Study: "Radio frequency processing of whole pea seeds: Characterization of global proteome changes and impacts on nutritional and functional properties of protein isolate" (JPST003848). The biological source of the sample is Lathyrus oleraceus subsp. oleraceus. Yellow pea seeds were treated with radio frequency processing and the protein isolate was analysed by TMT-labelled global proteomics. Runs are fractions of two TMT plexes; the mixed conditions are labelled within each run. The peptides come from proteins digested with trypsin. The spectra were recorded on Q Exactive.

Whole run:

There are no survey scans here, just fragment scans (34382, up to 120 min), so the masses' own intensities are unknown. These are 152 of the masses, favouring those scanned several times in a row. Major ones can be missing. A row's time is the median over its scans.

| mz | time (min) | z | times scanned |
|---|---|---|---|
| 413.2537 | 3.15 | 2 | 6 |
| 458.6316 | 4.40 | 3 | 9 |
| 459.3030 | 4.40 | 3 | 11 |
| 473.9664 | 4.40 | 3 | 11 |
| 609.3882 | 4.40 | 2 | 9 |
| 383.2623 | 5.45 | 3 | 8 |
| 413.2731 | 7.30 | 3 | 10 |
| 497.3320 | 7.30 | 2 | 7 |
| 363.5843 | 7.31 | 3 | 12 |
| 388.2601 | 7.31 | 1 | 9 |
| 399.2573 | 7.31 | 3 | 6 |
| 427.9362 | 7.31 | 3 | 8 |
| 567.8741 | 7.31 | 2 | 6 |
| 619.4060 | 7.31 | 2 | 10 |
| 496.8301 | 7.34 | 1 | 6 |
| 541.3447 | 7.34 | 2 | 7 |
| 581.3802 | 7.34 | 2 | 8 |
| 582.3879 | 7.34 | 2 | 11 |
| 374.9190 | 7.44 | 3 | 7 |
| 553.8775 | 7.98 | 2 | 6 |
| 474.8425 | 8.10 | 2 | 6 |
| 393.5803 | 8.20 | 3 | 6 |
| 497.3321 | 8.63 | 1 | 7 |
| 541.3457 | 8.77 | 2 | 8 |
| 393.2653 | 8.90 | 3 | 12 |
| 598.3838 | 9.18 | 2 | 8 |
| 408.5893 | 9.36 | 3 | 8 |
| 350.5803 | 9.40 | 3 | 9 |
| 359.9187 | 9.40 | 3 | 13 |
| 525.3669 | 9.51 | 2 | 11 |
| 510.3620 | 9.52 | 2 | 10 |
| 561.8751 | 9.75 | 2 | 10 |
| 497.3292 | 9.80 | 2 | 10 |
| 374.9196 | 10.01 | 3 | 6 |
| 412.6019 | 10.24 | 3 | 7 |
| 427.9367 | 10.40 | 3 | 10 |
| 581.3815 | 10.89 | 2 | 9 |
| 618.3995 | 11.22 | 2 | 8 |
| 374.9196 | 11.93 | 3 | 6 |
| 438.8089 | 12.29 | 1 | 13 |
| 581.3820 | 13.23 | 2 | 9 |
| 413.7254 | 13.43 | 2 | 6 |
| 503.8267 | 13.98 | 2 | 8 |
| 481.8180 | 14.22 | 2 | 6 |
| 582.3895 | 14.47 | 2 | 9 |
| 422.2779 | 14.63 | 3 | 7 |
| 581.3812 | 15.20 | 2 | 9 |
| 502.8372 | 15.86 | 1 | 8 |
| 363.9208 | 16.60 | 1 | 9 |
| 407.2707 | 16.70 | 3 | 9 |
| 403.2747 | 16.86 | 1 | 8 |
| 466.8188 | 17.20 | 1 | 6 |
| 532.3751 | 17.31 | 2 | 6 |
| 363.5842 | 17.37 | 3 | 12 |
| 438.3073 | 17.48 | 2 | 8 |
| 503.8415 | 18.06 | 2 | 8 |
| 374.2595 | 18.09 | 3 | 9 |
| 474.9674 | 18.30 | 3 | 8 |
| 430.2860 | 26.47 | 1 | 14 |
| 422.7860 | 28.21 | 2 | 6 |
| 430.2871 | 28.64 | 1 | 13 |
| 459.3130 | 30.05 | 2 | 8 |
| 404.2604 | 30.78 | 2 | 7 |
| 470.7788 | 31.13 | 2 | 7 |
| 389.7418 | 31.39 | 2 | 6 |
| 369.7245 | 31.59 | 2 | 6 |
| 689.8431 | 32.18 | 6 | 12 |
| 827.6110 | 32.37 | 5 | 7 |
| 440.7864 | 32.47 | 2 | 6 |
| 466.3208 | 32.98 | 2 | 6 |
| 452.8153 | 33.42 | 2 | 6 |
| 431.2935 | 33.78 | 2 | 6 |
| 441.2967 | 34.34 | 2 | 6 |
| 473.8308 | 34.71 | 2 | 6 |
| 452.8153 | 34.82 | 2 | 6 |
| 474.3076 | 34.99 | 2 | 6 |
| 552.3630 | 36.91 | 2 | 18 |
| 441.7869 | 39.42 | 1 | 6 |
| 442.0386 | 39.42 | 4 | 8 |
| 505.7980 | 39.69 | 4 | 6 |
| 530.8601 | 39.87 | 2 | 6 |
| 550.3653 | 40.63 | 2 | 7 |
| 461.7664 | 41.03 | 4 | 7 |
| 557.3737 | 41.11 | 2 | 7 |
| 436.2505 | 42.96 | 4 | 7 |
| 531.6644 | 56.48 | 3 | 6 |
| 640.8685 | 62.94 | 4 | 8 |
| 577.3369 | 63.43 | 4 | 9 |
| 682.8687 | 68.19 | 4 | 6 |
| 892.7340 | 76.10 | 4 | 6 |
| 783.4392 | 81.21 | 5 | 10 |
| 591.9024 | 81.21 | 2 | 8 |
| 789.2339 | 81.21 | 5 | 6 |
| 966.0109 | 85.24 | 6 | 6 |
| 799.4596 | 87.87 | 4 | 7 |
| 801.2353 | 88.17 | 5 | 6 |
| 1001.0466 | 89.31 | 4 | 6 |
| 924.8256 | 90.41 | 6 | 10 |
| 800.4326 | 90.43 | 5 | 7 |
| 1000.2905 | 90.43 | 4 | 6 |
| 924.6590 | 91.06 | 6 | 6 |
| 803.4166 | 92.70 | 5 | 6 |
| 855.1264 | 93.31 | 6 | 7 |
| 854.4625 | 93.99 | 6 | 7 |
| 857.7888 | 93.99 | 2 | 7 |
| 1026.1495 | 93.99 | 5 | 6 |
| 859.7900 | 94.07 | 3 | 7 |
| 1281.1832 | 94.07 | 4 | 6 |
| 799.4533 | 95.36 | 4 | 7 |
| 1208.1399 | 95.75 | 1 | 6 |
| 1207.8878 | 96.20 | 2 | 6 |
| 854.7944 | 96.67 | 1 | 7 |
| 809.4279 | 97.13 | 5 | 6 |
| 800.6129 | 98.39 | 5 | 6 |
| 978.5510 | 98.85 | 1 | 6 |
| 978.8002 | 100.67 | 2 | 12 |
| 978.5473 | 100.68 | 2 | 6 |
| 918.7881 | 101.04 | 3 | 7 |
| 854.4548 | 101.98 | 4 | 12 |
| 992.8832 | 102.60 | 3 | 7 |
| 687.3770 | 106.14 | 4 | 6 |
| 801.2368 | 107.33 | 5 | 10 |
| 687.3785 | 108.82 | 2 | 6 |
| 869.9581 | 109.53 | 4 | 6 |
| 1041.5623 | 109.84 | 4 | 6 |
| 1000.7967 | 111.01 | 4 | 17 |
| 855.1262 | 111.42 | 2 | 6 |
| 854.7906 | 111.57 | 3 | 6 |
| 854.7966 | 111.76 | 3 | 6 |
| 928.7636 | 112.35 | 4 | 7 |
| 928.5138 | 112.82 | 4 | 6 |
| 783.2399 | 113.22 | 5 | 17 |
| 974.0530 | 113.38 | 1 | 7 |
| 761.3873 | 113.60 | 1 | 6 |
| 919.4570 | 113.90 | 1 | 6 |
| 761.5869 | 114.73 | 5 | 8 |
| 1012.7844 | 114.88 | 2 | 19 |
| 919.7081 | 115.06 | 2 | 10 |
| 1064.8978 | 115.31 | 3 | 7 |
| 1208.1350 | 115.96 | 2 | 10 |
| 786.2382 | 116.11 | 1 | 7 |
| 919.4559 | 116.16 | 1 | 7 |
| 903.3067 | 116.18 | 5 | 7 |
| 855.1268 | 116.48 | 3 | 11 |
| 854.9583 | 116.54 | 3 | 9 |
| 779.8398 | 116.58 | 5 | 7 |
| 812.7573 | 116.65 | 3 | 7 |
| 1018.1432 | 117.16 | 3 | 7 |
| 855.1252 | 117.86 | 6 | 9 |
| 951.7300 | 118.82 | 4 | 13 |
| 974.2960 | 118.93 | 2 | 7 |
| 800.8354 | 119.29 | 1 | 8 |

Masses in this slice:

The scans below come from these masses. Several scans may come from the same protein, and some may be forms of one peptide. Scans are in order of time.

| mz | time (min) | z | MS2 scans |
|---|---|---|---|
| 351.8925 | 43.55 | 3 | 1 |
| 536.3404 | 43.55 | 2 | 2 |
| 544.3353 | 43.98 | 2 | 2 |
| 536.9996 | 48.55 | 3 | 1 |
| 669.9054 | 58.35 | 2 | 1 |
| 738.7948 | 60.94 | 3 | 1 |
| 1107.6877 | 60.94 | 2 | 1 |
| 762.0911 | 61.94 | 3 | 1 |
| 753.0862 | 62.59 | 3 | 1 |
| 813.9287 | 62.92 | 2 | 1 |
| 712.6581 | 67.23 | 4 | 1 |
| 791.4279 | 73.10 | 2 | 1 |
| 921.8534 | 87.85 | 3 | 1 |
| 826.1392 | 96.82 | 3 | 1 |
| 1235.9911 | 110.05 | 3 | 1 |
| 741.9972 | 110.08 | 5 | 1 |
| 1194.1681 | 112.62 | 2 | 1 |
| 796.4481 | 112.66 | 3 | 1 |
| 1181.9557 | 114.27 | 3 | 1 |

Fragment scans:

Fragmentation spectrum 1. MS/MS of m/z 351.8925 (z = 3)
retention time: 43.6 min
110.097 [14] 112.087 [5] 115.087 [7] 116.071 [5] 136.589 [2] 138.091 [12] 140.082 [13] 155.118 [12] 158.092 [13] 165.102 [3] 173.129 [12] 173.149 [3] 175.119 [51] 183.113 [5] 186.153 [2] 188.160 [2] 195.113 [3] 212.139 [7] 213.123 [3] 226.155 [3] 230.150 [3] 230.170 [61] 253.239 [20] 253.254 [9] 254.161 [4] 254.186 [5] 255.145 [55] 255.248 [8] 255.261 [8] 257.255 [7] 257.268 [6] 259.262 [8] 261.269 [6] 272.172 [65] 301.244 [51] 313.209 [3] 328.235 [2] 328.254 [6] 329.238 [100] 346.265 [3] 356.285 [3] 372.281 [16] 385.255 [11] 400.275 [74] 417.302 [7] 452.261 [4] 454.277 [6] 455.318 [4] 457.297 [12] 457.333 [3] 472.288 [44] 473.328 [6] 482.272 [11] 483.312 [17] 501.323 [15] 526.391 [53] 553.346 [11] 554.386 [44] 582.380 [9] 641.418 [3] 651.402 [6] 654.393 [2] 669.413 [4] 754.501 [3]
Top hit: [+229.1629]-VAT[-18.0106]VSLPR - 25%; else [+229.1629]-VATVS[-18.0106]LPR - 10%
Same sequence; the site is what is uncertain.
Fragment annotation under the best match:
329.238	b1+
400.275	b2+
272.172	y2+
230.170	whole tag
255.145	y2-NH3+
301.244	a1+
175.119	y1+
472.288	y4+
554.386	a4+
483.312	b3+
372.281	a2+
158.092	y1-NH3+
155.118	internal-T[-18.0106]V-CO
553.346	y5-H2O+
385.255	y3+
582.380	b4+
651.402	b5-H2O+
454.277	y4-H2O+
183.113	internal-T[-18.0106]V
112.087	Imm-R-NH3
669.413	b5+
254.161	y2-H2O+
455.318	a3+
165.102	internal-T[-18.0106]V-H2O
641.418	a5+
136.589	y2++
654.393	y6+

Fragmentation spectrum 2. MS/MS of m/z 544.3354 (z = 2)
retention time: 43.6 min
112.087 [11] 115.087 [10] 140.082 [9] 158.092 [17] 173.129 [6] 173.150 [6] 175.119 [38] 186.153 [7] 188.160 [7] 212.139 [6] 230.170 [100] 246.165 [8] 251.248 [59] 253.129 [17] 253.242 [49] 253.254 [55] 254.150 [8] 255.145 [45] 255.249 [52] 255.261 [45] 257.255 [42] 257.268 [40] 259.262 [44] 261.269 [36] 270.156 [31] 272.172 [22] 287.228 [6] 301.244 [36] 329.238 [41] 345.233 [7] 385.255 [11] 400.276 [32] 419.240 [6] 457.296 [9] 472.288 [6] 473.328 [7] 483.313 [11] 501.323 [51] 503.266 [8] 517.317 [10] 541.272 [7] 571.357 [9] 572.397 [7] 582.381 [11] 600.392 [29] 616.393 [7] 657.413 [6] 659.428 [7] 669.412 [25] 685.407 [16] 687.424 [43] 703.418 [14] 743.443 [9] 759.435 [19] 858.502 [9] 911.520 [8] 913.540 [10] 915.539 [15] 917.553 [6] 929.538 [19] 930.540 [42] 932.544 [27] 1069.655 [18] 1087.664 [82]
Top hit: unassigned

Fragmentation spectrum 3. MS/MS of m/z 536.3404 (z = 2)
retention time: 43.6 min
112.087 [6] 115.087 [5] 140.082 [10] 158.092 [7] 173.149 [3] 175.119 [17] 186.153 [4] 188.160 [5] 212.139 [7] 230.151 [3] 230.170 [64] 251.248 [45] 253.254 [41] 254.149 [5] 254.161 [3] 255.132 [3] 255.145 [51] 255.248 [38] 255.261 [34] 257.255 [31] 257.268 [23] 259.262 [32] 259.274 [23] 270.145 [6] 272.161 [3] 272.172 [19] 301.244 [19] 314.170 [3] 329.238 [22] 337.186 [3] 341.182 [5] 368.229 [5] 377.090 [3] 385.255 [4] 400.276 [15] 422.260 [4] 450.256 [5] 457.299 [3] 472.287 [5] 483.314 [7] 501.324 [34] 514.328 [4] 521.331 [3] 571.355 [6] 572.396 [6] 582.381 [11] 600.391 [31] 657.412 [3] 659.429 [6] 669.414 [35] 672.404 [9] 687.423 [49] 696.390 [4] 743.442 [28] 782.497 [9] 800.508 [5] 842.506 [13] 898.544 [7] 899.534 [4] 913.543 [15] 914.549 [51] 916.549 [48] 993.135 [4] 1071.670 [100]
Top hit: [+229.1629]-VATVSLPR - 99%
Fragment annotation:
1071.670	precursor+
230.170	whole tag
255.145	y2-NH3+
687.423	b5+
669.414	b5-H2O+
501.324	b3+
600.391	b4+
743.442	y7+
329.238	b1+
272.172	y2+
301.244	a1+
175.119	y1+
400.276	b2+
582.381	b4-H2O+
782.497	b6-H2O+
672.404	y6+
483.314	b3-H2O+
158.092	y1-NH3+
112.087	Imm-R-NH3
571.355	y5+
572.396	a4+
659.429	a5+
368.229	y3-NH3+
254.149	internal-ATV-H2O
472.287	y4+
800.508	b6+
385.255	y3+
254.161	y2-H2O+
272.161	internal-ATV

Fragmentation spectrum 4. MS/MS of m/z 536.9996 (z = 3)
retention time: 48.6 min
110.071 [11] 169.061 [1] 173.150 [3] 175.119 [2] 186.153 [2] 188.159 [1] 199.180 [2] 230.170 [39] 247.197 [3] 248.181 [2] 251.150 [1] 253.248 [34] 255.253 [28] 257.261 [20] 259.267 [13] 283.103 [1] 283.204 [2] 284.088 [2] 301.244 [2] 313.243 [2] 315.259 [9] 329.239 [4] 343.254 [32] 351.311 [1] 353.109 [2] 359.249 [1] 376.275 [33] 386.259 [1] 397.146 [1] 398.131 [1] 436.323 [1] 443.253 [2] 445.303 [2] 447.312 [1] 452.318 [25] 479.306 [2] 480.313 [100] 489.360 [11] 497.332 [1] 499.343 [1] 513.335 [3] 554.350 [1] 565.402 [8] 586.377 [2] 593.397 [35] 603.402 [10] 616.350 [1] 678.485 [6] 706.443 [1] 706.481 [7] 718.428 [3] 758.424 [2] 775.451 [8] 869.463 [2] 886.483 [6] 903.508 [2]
Top hit: [+229.1629]-LHLIQGDNLK[+229.1629] - 99%
Fragment annotation:
480.313	b2+
230.170	whole tag
593.397	b3+
376.275	y1+
343.254	b1+
452.318	a2+
110.071	Imm-H
489.360	y2+
603.402	y3+
315.259	a1+
565.402	a3+
775.451	y5+
706.481	b4+
886.483	y6-NH3+
678.485	a4+
718.428	y4+
903.508	y6+
586.377	y3-NH3+
443.253	y6-H2O++
758.424	y5-NH3+
359.249	y1-NH3+
251.150	internal-HL

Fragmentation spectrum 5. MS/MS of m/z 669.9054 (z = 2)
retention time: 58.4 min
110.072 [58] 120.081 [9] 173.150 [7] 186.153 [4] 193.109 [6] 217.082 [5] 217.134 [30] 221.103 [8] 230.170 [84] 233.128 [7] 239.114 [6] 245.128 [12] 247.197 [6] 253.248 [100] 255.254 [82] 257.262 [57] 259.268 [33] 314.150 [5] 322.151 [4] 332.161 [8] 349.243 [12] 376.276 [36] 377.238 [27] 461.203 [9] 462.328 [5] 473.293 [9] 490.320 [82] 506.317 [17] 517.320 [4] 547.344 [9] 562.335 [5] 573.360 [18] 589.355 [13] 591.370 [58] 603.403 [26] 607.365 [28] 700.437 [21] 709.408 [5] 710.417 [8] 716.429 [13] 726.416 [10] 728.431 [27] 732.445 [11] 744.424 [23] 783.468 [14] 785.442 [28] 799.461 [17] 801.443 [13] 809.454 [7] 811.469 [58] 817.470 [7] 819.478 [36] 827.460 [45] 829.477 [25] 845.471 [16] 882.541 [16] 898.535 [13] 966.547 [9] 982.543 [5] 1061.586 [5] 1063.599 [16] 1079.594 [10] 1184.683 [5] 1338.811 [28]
Top hit: [+229.1629]-SLSLFGEK[+229.1629] - 75%
Fragment annotation:
230.170	whole tag
376.276	y1+
1338.811	precursor+
120.081	Imm-F
562.335	y3+
709.408	y4+
517.320	b3+

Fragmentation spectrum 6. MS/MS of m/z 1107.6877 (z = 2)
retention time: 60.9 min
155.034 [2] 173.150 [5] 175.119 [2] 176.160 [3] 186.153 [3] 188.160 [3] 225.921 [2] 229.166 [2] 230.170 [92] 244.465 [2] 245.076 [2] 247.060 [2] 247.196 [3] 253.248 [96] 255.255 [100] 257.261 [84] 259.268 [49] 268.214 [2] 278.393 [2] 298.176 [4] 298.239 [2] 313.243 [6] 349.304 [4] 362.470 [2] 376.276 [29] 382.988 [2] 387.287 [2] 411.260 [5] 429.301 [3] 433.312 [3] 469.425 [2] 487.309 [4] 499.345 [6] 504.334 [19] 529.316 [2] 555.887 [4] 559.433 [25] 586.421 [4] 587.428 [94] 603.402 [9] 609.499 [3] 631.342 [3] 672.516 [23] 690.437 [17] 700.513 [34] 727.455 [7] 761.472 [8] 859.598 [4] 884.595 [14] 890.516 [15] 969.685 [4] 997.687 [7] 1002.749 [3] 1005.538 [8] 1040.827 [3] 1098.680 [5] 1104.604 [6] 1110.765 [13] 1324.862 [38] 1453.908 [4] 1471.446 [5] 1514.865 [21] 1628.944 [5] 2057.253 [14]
Top hit: [+229.1629]-K[+229.1629]LPSILVDEASVQK[+229.1629] - 99%
Fragment annotation:
587.428	b1+
230.170	whole tag
1324.862	b8+
700.513	b2+
376.276	y1+
559.433	a1+
672.516	a2+
1514.865	y12+
504.334	y2+
690.437	y4+
890.516	y6+
884.595	b4+
1110.765	b6+
603.402	y3+
761.472	y5+
1005.538	y7+
727.455	b9++
997.687	b5+
1104.604	y8+
1098.680	precursor-H2O++
411.260	internal-LPSI
487.309	y2-NH3+
969.685	a5+
1453.908	b9+
298.176	internal-LPS
245.076	internal-DE

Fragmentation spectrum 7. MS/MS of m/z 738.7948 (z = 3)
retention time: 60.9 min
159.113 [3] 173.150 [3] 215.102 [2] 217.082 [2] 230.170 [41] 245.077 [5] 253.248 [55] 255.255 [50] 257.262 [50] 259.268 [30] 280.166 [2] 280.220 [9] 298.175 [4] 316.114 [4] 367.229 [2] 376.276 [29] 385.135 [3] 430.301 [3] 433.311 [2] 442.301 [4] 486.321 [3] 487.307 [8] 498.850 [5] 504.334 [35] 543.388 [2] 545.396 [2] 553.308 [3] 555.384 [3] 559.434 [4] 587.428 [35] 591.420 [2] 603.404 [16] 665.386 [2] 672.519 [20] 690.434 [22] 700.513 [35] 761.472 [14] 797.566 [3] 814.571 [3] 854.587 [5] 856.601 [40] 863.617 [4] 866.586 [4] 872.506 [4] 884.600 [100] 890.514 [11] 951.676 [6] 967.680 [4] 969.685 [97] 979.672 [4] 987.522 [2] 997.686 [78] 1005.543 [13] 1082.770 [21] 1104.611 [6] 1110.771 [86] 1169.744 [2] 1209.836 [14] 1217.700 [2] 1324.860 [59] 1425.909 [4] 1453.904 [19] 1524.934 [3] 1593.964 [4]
Same neutral mass as scan 6, in a different charge state and at about the same time. Recurring here: that scan's y1+, y2+, y3+, y4+, y5+, y6+, y7+ and y8+.
Top hit: [+229.1629]-K[+229.1629]LPSILVDEASVQK[+229.1629] - 99%
Fragment annotation:
884.600	b4+
969.685	a5+
1110.771	b6+
997.686	b5+
1324.860	b8+
230.170	whole tag
856.601	a4+
587.428	b1+
504.334	y2+
700.513	b2+
376.276	y1+
690.434	y4+
1082.770	a6+
672.519	a2+
1453.904	b9+
603.404	y3+
1209.836	b7+
761.472	y5+
1005.543	y7+
890.514	y6+
487.307	y2-NH3+
1104.611	y8+
245.077	internal-DE
866.586	b4-H2O+
979.672	b5-H2O+
1593.964	b11-H2O+
872.506	y6-H2O+
559.434	a1+
316.114	internal-DEA
298.175	internal-LPS
1425.909	a9+
1524.934	b10+
486.321	y2-H2O+
797.566	b3+
217.082	internal-DE-CO
1217.700	y9+
215.102	internal-VD
280.166	internal-LPS-H2O

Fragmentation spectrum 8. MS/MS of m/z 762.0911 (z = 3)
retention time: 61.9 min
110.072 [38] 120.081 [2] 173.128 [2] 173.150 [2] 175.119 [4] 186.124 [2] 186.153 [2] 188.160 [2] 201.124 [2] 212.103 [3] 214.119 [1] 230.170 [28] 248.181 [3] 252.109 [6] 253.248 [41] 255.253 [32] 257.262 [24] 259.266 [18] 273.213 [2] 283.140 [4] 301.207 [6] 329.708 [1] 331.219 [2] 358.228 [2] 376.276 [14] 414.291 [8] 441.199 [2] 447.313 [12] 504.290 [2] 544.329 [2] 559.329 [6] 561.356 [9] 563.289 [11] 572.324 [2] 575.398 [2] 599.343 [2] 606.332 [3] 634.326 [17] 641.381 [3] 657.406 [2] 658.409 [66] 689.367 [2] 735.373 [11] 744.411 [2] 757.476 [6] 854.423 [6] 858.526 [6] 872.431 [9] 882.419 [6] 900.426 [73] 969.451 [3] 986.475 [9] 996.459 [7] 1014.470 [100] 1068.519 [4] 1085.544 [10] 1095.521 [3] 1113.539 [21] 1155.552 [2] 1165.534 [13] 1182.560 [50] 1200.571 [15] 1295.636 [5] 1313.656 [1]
Top hit: [+229.1629]-ALC[+45.9877]AEHNVSLLTVPNAK[+229.1629] - 90%
Fragment annotation:
1014.470	b7+
900.426	b6+
658.409	y4+
1182.560	b9-H2O+
110.072	Imm-H
230.170	whole tag
1113.539	b8+
634.326	b4+
1200.571	b9+
376.276	y1+
447.313	y2+
563.289	b3+
1085.544	a8+
561.356	y3+
872.431	a6+
986.475	a7+
414.291	b2+
996.459	b7-H2O+
252.109	internal-HN
301.207	b1+
858.526	y6+
757.476	y5+
882.419	b6-H2O+
1295.636	b10-H2O+
283.140	internal-PNA
641.381	y4-NH3+
1095.521	b8-H2O+
606.332	a4+
212.103	internal-PN
173.128	internal-SL-CO
273.213	a1+
186.124	internal-NV-CO
201.124	internal-SL
544.329	y3-NH3+
214.119	internal-NV
329.708	y4++
1313.656	b10+

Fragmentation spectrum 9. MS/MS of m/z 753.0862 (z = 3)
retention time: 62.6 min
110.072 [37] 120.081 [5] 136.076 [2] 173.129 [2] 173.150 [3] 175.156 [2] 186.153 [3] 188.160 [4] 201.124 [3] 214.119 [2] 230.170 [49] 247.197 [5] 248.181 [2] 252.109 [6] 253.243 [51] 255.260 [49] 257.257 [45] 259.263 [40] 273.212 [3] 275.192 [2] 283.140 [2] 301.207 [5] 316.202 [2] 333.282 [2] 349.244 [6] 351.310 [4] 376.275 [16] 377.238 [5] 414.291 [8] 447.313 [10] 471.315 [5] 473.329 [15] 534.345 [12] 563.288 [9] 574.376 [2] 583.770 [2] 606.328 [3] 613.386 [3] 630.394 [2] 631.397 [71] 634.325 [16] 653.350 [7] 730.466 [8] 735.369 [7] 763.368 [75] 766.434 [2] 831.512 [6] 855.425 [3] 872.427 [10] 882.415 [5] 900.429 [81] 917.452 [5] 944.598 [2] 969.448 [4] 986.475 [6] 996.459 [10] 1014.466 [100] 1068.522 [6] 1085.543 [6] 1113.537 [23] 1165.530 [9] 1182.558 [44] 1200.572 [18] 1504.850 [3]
Top hit: [+229.1629]-ALC[+45.9877]AEHNVSLLTVPSAK[+229.1629] - 90%
Fragment annotation:
1014.466	b7+
900.429	b6+
763.368	b5+
631.397	y4+
230.170	whole tag
1182.558	b9-H2O+
110.072	Imm-H
1113.537	b8+
1200.572	b9+
376.275	y1+
634.325	b4+
534.345	y3+
872.427	a6+
447.313	y2+
996.459	b7-H2O+
563.288	b3+
730.466	y5+
414.291	b2+
735.369	a5+
986.475	a7+
831.512	y6+
1085.543	a8+
252.109	internal-HN
301.207	b1+
882.415	b6-H2O+
613.386	y4-H2O+
273.212	a1+
606.328	a4+
201.124	internal-SL
173.129	internal-SL-CO
316.202	y4++
944.598	y7+
214.119	internal-NV

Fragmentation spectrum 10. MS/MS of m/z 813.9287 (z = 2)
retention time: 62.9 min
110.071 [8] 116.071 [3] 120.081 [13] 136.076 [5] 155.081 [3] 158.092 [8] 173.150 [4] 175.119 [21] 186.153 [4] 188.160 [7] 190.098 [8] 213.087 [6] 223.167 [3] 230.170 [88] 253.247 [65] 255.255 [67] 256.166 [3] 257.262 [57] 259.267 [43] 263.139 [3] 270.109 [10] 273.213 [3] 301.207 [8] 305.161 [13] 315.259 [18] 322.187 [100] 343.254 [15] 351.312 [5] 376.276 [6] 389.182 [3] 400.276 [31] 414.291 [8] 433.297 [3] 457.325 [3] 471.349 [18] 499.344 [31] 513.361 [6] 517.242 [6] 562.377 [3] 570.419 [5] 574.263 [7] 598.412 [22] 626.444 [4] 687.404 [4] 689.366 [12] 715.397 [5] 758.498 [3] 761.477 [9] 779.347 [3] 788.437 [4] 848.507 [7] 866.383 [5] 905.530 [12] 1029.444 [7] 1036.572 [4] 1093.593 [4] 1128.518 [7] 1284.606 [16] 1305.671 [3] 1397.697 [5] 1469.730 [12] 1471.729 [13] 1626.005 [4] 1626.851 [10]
Top hit: [+229.1629]-IGVVYSGMGPDFR - 99%
Fragment annotation:
322.187	y2+
230.170	whole tag
499.344	b3+
400.276	b2+
598.412	b4+
175.119	y1+
315.259	a1+
471.349	a3+
1284.606	y12+
343.254	b1+
120.081	Imm-F
305.161	y2-NH3+
905.530	b7+
270.109	internal-GPD
1626.851	precursor+
761.477	b5+
158.092	y1-NH3+
848.507	b6+
574.263	y5-NH3+
1128.518	y10+
1029.444	y9+
213.087	internal-PD
517.242	y4-NH3+
136.076	Imm-Y
866.383	y8+
570.419	a4+
1093.593	b9+
1036.572	b8+
779.347	y7+
155.081	internal-GP
1305.671	b11+
263.139	internal-VY
256.166	internal-GVV

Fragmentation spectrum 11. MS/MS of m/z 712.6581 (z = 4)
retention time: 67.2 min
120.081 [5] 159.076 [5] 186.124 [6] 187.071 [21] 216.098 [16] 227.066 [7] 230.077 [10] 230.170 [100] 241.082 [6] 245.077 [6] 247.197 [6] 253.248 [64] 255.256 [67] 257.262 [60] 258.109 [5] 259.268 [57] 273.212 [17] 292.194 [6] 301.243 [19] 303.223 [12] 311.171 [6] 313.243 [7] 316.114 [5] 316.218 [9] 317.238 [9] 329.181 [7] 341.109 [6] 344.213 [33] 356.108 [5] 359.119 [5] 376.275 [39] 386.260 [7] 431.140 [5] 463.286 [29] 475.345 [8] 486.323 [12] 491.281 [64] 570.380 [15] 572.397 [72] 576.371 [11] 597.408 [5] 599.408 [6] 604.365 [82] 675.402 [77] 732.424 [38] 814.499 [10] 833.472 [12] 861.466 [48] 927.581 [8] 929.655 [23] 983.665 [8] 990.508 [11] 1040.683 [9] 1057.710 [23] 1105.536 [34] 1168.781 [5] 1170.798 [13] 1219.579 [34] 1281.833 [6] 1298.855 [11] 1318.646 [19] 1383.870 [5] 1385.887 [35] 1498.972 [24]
Top hit: [+229.1629]-NFLAGEEDNVISQIQK[+229.1629]QVK[+229.1629] - 99%
Fragment annotation:
230.170	whole tag
604.365	b3+
675.402	b4+
491.281	b2+
861.466	b6+
376.275	y1+
732.424	b5+
1105.536	b8+
1219.579	b9+
344.213	b1+
463.286	a2+
1318.646	b10+
833.472	a6+
576.371	a3+
990.508	b7+
316.218	a1+
475.345	y2+
329.181	internal-ISQ
599.408	internal-IQK[+229.1629]
341.109	internal-EDN-H2O
311.171	internal-ISQ-H2O
431.140	internal-GEED
258.109	internal-AGE
316.114	internal-GEE
120.081	Imm-F
359.119	internal-EDN

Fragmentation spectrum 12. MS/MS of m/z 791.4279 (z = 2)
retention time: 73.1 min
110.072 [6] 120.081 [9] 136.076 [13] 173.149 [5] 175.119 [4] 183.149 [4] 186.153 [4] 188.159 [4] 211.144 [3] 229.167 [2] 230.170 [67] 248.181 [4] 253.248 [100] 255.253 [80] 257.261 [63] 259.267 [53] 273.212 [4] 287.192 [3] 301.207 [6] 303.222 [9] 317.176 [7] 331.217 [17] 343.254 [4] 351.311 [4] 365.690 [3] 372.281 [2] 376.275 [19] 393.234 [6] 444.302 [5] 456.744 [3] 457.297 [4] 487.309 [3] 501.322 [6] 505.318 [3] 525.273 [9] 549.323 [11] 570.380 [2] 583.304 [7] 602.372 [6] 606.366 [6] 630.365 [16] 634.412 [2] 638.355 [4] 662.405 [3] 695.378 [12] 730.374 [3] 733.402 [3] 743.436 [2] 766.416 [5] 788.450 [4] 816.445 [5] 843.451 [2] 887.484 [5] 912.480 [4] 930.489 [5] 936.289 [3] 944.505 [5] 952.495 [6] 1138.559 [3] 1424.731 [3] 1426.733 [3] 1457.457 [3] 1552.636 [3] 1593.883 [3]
Top hit: [+229.1629]-TLGEWAGLC[+45.9877]K[+229.1629] - 90%
Fragment annotation:
230.170	whole tag
376.275	y1+
331.217	b1+
630.365	b4+
695.378	y4+
303.222	a1+
525.273	y2+
501.322	b3+
952.495	y6+
602.372	a4+
766.416	y5+
816.445	b5+
444.302	b2+
944.505	b7+
887.484	b6+
788.450	a5+
638.355	y3+
1138.559	y8+

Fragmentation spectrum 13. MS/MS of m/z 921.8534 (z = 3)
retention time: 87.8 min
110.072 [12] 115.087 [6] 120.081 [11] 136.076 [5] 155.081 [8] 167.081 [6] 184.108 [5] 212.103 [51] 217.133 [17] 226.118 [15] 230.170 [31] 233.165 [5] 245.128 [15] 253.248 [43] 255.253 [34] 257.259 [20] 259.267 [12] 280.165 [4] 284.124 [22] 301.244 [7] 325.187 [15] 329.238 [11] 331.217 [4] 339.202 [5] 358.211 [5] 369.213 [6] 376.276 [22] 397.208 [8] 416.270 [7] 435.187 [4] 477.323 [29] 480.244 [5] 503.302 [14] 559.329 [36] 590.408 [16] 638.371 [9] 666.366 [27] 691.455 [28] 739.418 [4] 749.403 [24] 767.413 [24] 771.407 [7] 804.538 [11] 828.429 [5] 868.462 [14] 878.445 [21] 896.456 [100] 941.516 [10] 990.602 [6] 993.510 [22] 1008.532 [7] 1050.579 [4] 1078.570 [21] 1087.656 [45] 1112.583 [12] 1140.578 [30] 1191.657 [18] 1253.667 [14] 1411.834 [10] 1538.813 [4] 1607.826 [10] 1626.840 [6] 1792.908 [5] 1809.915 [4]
Top hit: [+229.1629]-VSSYTEPFLVPNLPGEITLTK[+229.1629] - 90%
Fragment annotation:
896.456	b6+
212.103	internal-PN
1087.656	y8+
230.170	whole tag
1140.578	b8+
477.323	y2+
691.455	y4+
666.366	b4+
767.413	b5+
749.403	b5-H2O+
284.124	internal-PGE
376.276	y1+
993.510	b7+
878.445	b6-H2O+
217.133	internal-PF-CO
590.408	y3+
325.187	internal-PNL
245.128	internal-PF
868.462	a6+
1253.667	b9+
503.302	b3+
1112.583	a8+
120.081	Imm-F
329.238	b1+
804.538	y5+
1411.834	y11+
638.371	a4+
397.208	internal-LPGE
155.081	internal-PG
416.270	b2+
301.244	a1+
990.602	y7+
136.076	Imm-Y
184.108	internal-PN-CO
358.211	internal-PFL
739.418	a5+

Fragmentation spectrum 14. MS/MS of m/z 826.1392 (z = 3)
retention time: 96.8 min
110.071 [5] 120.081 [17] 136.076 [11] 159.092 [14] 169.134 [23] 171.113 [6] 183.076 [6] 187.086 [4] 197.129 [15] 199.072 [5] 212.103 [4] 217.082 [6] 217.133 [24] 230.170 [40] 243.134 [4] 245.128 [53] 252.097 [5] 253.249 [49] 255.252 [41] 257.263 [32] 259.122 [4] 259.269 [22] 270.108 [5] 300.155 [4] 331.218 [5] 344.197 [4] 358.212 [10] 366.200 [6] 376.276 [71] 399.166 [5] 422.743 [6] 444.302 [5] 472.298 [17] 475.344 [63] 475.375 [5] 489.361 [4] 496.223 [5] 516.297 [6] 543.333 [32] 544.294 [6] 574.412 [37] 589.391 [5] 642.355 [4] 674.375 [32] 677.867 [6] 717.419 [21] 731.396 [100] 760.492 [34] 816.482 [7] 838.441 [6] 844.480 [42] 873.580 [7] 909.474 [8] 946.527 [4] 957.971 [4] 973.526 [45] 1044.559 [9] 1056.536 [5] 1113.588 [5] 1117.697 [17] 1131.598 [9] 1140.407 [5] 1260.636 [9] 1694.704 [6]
Top hit: [+229.1629]-EIAMGLEASEVPFIWVVK[+229.1629] - 99%
Fragment annotation:
731.396	b5+
376.276	y1+
475.344	y2+
245.128	internal-PF
973.526	b7+
844.480	b6+
230.170	whole tag
574.412	y3+
760.492	y4+
543.333	b3+
674.375	b4+
217.133	internal-PF-CO
169.134	internal-VP-CO
120.081	Imm-F
1117.697	y7+
472.298	b2+
197.129	internal-VP
159.092	Imm-W
358.212	internal-PFI
1044.559	b8+
1131.598	b9+
1260.636	b10+
816.482	a6+
873.580	y5+
217.082	internal-SE
171.113	internal-GL
544.294	internal-PFIW
199.072	internal-SE-H2O
444.302	a2+
1113.588	b9-H2O+
331.218	a1+
344.197	internal-VPF
243.134	internal-LE
300.155	internal-GLE

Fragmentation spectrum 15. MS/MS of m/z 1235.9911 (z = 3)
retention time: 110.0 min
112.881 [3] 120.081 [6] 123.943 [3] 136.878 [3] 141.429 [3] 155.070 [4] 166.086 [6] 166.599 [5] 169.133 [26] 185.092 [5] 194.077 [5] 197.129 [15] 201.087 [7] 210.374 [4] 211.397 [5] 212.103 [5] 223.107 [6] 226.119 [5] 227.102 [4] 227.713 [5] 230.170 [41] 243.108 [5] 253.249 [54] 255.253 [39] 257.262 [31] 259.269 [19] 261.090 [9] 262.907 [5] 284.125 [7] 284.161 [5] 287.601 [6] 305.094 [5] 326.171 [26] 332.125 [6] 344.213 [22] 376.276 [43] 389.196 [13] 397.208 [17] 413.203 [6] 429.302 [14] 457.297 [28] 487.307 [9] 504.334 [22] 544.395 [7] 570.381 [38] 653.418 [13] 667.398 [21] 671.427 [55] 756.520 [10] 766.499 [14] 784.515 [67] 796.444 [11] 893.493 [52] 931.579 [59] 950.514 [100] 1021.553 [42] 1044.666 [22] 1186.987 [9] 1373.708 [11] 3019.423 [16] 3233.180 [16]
Top hit: [+229.1629]-NLLTLFLNNEGDISPVEAMEAAIAGPEYQK[+229.1629] - 90%
Fragment annotation:
950.514	y6+
784.515	b5+
931.579	b6+
671.427	b4+
893.493	y5+
376.276	y1+
1021.553	y7+
230.170	whole tag
570.381	b3+
457.297	b2+
169.133	internal-PV-CO
326.171	internal-PVE
1044.666	b7+
504.334	y2+
344.213	b1+
667.398	y3+
397.208	internal-PVEA
197.129	internal-PV
766.499	b5-H2O+
429.302	a2+
653.418	b4-H2O+
796.444	y4+
756.520	a5+
261.090	internal-ME
487.307	y2-NH3+
201.087	internal-EA
284.125	internal-GPE
332.125	internal-EAM
120.081	Imm-F
413.203	internal-DISP
185.092	internal-SP
226.119	internal-AGP
284.161	internal-SPV
227.102	internal-PE

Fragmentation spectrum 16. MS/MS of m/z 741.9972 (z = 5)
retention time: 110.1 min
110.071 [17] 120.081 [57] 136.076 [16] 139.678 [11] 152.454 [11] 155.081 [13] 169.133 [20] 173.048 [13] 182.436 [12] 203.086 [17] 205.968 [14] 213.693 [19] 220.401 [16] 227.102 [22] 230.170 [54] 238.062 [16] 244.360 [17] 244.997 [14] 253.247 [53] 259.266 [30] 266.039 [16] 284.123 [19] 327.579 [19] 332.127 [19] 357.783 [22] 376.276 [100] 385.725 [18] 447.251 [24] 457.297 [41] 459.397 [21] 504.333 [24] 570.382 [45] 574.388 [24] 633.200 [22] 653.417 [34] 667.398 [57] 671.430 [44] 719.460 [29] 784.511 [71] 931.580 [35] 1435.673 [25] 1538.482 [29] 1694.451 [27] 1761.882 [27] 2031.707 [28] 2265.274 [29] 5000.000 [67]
Same neutral mass as scan 15, in a different charge state and at about the same time. Recurring here: scan 15's b2+, b3+, b4+, b5+, b6+, y1+, y2+ and y3+.
Top hit: [+229.1629]-NLLTLFLNNEGDISPVEAMEAAIAGPEYQK[+229.1629] - 90%
Fragment annotation:
376.276	y1+
784.511	b5+
667.398	y3+
120.081	Imm-F
230.170	whole tag
570.382	b3+
671.430	b4+
457.297	b2+
931.580	b6+
653.417	b4-H2O+
504.333	y2+
447.251	y5++
227.102	internal-PE
332.127	internal-EAM
284.123	internal-GPE
203.086	internal-AM
136.076	Imm-Y
155.081	internal-GP

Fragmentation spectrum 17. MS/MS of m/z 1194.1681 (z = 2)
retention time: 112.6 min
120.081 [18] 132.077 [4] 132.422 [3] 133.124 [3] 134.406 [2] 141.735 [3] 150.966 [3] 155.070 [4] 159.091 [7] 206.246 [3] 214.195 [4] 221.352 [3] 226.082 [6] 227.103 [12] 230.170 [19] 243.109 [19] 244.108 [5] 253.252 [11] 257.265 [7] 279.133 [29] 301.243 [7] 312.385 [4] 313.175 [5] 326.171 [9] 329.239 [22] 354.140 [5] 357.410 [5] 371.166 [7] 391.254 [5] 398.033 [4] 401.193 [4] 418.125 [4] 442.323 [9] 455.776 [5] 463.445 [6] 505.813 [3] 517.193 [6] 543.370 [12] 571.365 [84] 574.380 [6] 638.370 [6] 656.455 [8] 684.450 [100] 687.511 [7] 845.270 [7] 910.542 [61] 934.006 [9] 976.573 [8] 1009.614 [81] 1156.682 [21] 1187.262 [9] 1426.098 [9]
Top hit: [+229.1629]-VLELPEVFIGANQWGLIPY - 90%
Fragment annotation:
684.450	b4+
571.365	b3+
1009.614	b7+
910.542	b6+
279.133	y2+
329.239	b1+
1156.682	b8+
243.109	internal-NQ
230.170	whole tag
120.081	Imm-F
543.370	a3+
227.103	internal-PE
442.323	b2+
326.171	internal-PEV
656.455	a4+
371.166	internal-GANQ
301.243	a1+
159.091	Imm-W
244.108	internal-WG

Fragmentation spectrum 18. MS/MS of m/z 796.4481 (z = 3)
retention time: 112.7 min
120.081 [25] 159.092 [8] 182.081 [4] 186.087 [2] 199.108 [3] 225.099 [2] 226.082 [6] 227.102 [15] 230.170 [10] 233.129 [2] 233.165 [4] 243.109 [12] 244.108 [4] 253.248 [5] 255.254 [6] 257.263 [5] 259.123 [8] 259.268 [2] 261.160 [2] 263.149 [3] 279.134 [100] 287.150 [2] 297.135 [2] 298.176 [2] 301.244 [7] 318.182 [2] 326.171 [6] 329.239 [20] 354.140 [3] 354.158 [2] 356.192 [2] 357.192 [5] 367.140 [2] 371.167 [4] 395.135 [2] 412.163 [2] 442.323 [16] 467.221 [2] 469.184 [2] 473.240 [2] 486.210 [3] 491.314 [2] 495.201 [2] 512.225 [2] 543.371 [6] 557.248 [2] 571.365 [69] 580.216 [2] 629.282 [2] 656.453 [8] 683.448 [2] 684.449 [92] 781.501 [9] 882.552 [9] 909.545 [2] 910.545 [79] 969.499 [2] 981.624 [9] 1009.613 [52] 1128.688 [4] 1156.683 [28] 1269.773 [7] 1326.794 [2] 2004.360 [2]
Same neutral mass as scan 17, in a different charge state and at about the same time. Shared peaks include that scan's b1+, b2+, b3+, b4+, b6+, b7+, b8+ and y2+.
Top hit: [+229.1629]-VLELPEVFIGANQWGLIPY - 99%
Fragment annotation:
279.134	y2+
684.449	b4+
910.545	b6+
571.365	b3+
1009.613	b7+
1156.683	b8+
120.081	Imm-F
329.239	b1+
442.323	b2+
227.102	internal-PE
243.109	internal-NQ
230.170	whole tag
781.501	b5+
882.552	a6+
981.624	a7+
656.453	a4+
159.092	Imm-W
1269.773	b9+
301.244	a1+
543.371	a3+
326.171	internal-PEV
357.192	internal-WGL
244.108	internal-WG
233.165	internal-FI-CO
1128.688	a8+
182.081	y1+
371.167	internal-GANQ
486.210	internal-NQWG
199.108	internal-PE-CO
261.160	internal-FI
473.240	internal-PEVF
318.182	internal-FIG
356.192	internal-IGAN
186.087	internal-AN
1326.794	b10+

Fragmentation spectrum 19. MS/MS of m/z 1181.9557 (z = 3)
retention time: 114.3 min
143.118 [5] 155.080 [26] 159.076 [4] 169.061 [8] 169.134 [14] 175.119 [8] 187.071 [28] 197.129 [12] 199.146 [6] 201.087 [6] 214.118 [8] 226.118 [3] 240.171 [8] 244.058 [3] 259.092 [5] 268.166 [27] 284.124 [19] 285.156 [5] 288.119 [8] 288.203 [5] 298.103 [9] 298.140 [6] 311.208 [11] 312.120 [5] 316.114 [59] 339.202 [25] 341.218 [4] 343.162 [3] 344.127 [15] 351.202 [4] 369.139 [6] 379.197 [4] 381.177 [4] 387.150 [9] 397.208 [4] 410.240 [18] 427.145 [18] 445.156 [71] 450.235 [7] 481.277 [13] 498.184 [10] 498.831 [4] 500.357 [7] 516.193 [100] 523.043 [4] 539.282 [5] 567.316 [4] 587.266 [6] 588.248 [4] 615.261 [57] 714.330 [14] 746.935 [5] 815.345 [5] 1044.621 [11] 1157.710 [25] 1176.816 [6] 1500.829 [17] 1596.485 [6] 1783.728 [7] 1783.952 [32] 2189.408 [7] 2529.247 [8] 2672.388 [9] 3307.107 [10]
Top hit: [+42.0106]-SGEEAVVVAEPVAAAAPGIPGEPMDIMTALQLVLR - 90%
Fragment annotation:
516.193	b5+
445.156	b4+
316.114	b3+
615.261	b6+
1783.952	y16+
187.071	b2+
268.166	internal-PVA
155.080	internal-PG
339.202	internal-PVAA
1157.710	y10+
284.124	internal-PGE
410.240	internal-PVAAA
427.145	b4-H2O+
1500.829	y13+
344.127	internal-PMD
169.134	internal-PV-CO
714.330	b7+
481.277	internal-PVAAAA
197.129	internal-PV
1044.621	y9+
498.184	b5-H2O+
298.103	b3-H2O+
387.150	internal-GEEA
214.118	internal-AAA
175.119	y1+
288.119	a3+
169.061	b2-H2O+
500.357	y4+
201.087	internal-EA
298.140	internal-AEP
587.266	a6+
288.203	y2+
285.156	internal-AAAA
259.092	internal-EE
341.218	internal-QLV
588.248	internal-PMDIM
381.177	internal-PGEP
397.208	internal-VAEP
159.076	a2+
226.118	internal-APG

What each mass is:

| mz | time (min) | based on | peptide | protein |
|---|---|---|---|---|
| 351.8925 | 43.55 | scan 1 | [+229.1629]-VAT[-18.0106]VSLPR (only a guess) | Trypsin (P00761) of Sus scrofa, a contaminant, if the peptide is right |
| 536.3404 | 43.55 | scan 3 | [+229.1629]-VATVSLPR | Trypsin (P00761) of Sus scrofa, a contaminant |
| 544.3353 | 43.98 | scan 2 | unlabelled | - |
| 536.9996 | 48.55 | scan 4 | [+229.1629]-LHLIQGDNLK[+229.1629] | Plant/T31B5-30 protein (A0A9D5BCE7) |
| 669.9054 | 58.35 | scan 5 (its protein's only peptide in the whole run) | [+229.1629]-SLSLFGEK[+229.1629] (uncertain) | Apoptosis inhibitor 5 (A0A9D4VMM3), if the peptide is right (rests on one peptide) |
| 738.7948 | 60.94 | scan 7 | [+229.1629]-K[+229.1629]LPSILVDEASVQK[+229.1629] | Proteasome subunit alpha type (A0A9D4YJD4) |
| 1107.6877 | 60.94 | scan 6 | [+229.1629]-K[+229.1629]LPSILVDEASVQK[+229.1629] | Proteasome subunit alpha type (A0A9D4YJD4) |
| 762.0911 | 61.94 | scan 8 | [+229.1629]-ALC[+45.9877]AEHNVSLLTVPNAK[+229.1629] | a variant or close relative of 40S ribosomal protein S12 (A0A9D4YIF1) |
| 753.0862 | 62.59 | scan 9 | [+229.1629]-ALC[+45.9877]AEHNVSLLTVPSAK[+229.1629] | 40S ribosomal protein S12 (A0A9D4YIF1) |
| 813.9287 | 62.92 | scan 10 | [+229.1629]-IGVVYSGMGPDFR | Proteasome subunit alpha type (A0A9D4YJD4) |
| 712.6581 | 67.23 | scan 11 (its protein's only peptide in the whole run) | [+229.1629]-NFLAGEEDNVISQIQK[+229.1629]QVK[+229.1629] | Provicilin (P02855) (rests on one peptide) |
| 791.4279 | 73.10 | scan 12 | [+229.1629]-TLGEWAGLC[+45.9877]K[+229.1629] | 40S ribosomal protein S12 (A0A9D4YIF1) |
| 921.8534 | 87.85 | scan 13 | [+229.1629]-VSSYTEPFLVPNLPGEITLTK[+229.1629] | Glycosyltransferase (A0A9D4ZWD0) |
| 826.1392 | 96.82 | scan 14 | [+229.1629]-EIAMGLEASEVPFIWVVK[+229.1629] | Glycosyltransferase (A0A9D4ZWD0) |
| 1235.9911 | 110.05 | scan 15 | [+229.1629]-NLLTLFLNNEGDISPVEAMEAAIAGPEYQK[+229.1629] | Plant/T31B5-30 protein (A0A9D5BCE7) |
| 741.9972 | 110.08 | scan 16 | [+229.1629]-NLLTLFLNNEGDISPVEAMEAAIAGPEYQK[+229.1629] | Plant/T31B5-30 protein (A0A9D5BCE7) |
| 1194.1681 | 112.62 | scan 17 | [+229.1629]-VLELPEVFIGANQWGLIPY | Plant/T31B5-30 protein (A0A9D5BCE7) |
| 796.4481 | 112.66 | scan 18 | [+229.1629]-VLELPEVFIGANQWGLIPY | Plant/T31B5-30 protein (A0A9D5BCE7) |
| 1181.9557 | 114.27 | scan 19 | [+42.0106]-SGEEAVVVAEPVAAAAPGIPGEPMDIMTALQLVLR | a variant or close relative of 40S ribosomal protein S12 (A0A9D4YIF1) |

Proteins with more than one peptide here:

- Scans 4, 15, 16, 17 and 18: 3 peptides of Plant/T31B5-30 protein (KIW84_023854, A0A9D5BCE7). These scans cover residues 374-392, 518-527 and 637-666 of its 671 residues.
- Scans 6, 7 and 10: 2 peptides of Proteasome subunit alpha type (KIW84_010262, A0A9D4YJD4). These scans cover residues 51-64 and 72-84 of its 235 residues.
- Scans 8, 9, 12 and 19: 4 peptides of 40S ribosomal protein S12 (KIW84_025165, A0A9D4YIF1) or of its close relatives.
- Scans 13 and 14: 2 peptides of Glycosyltransferase (KIW84_073258, A0A9D4ZWD0). These scans cover residues 162-182 and 296-313 of its 481 residues.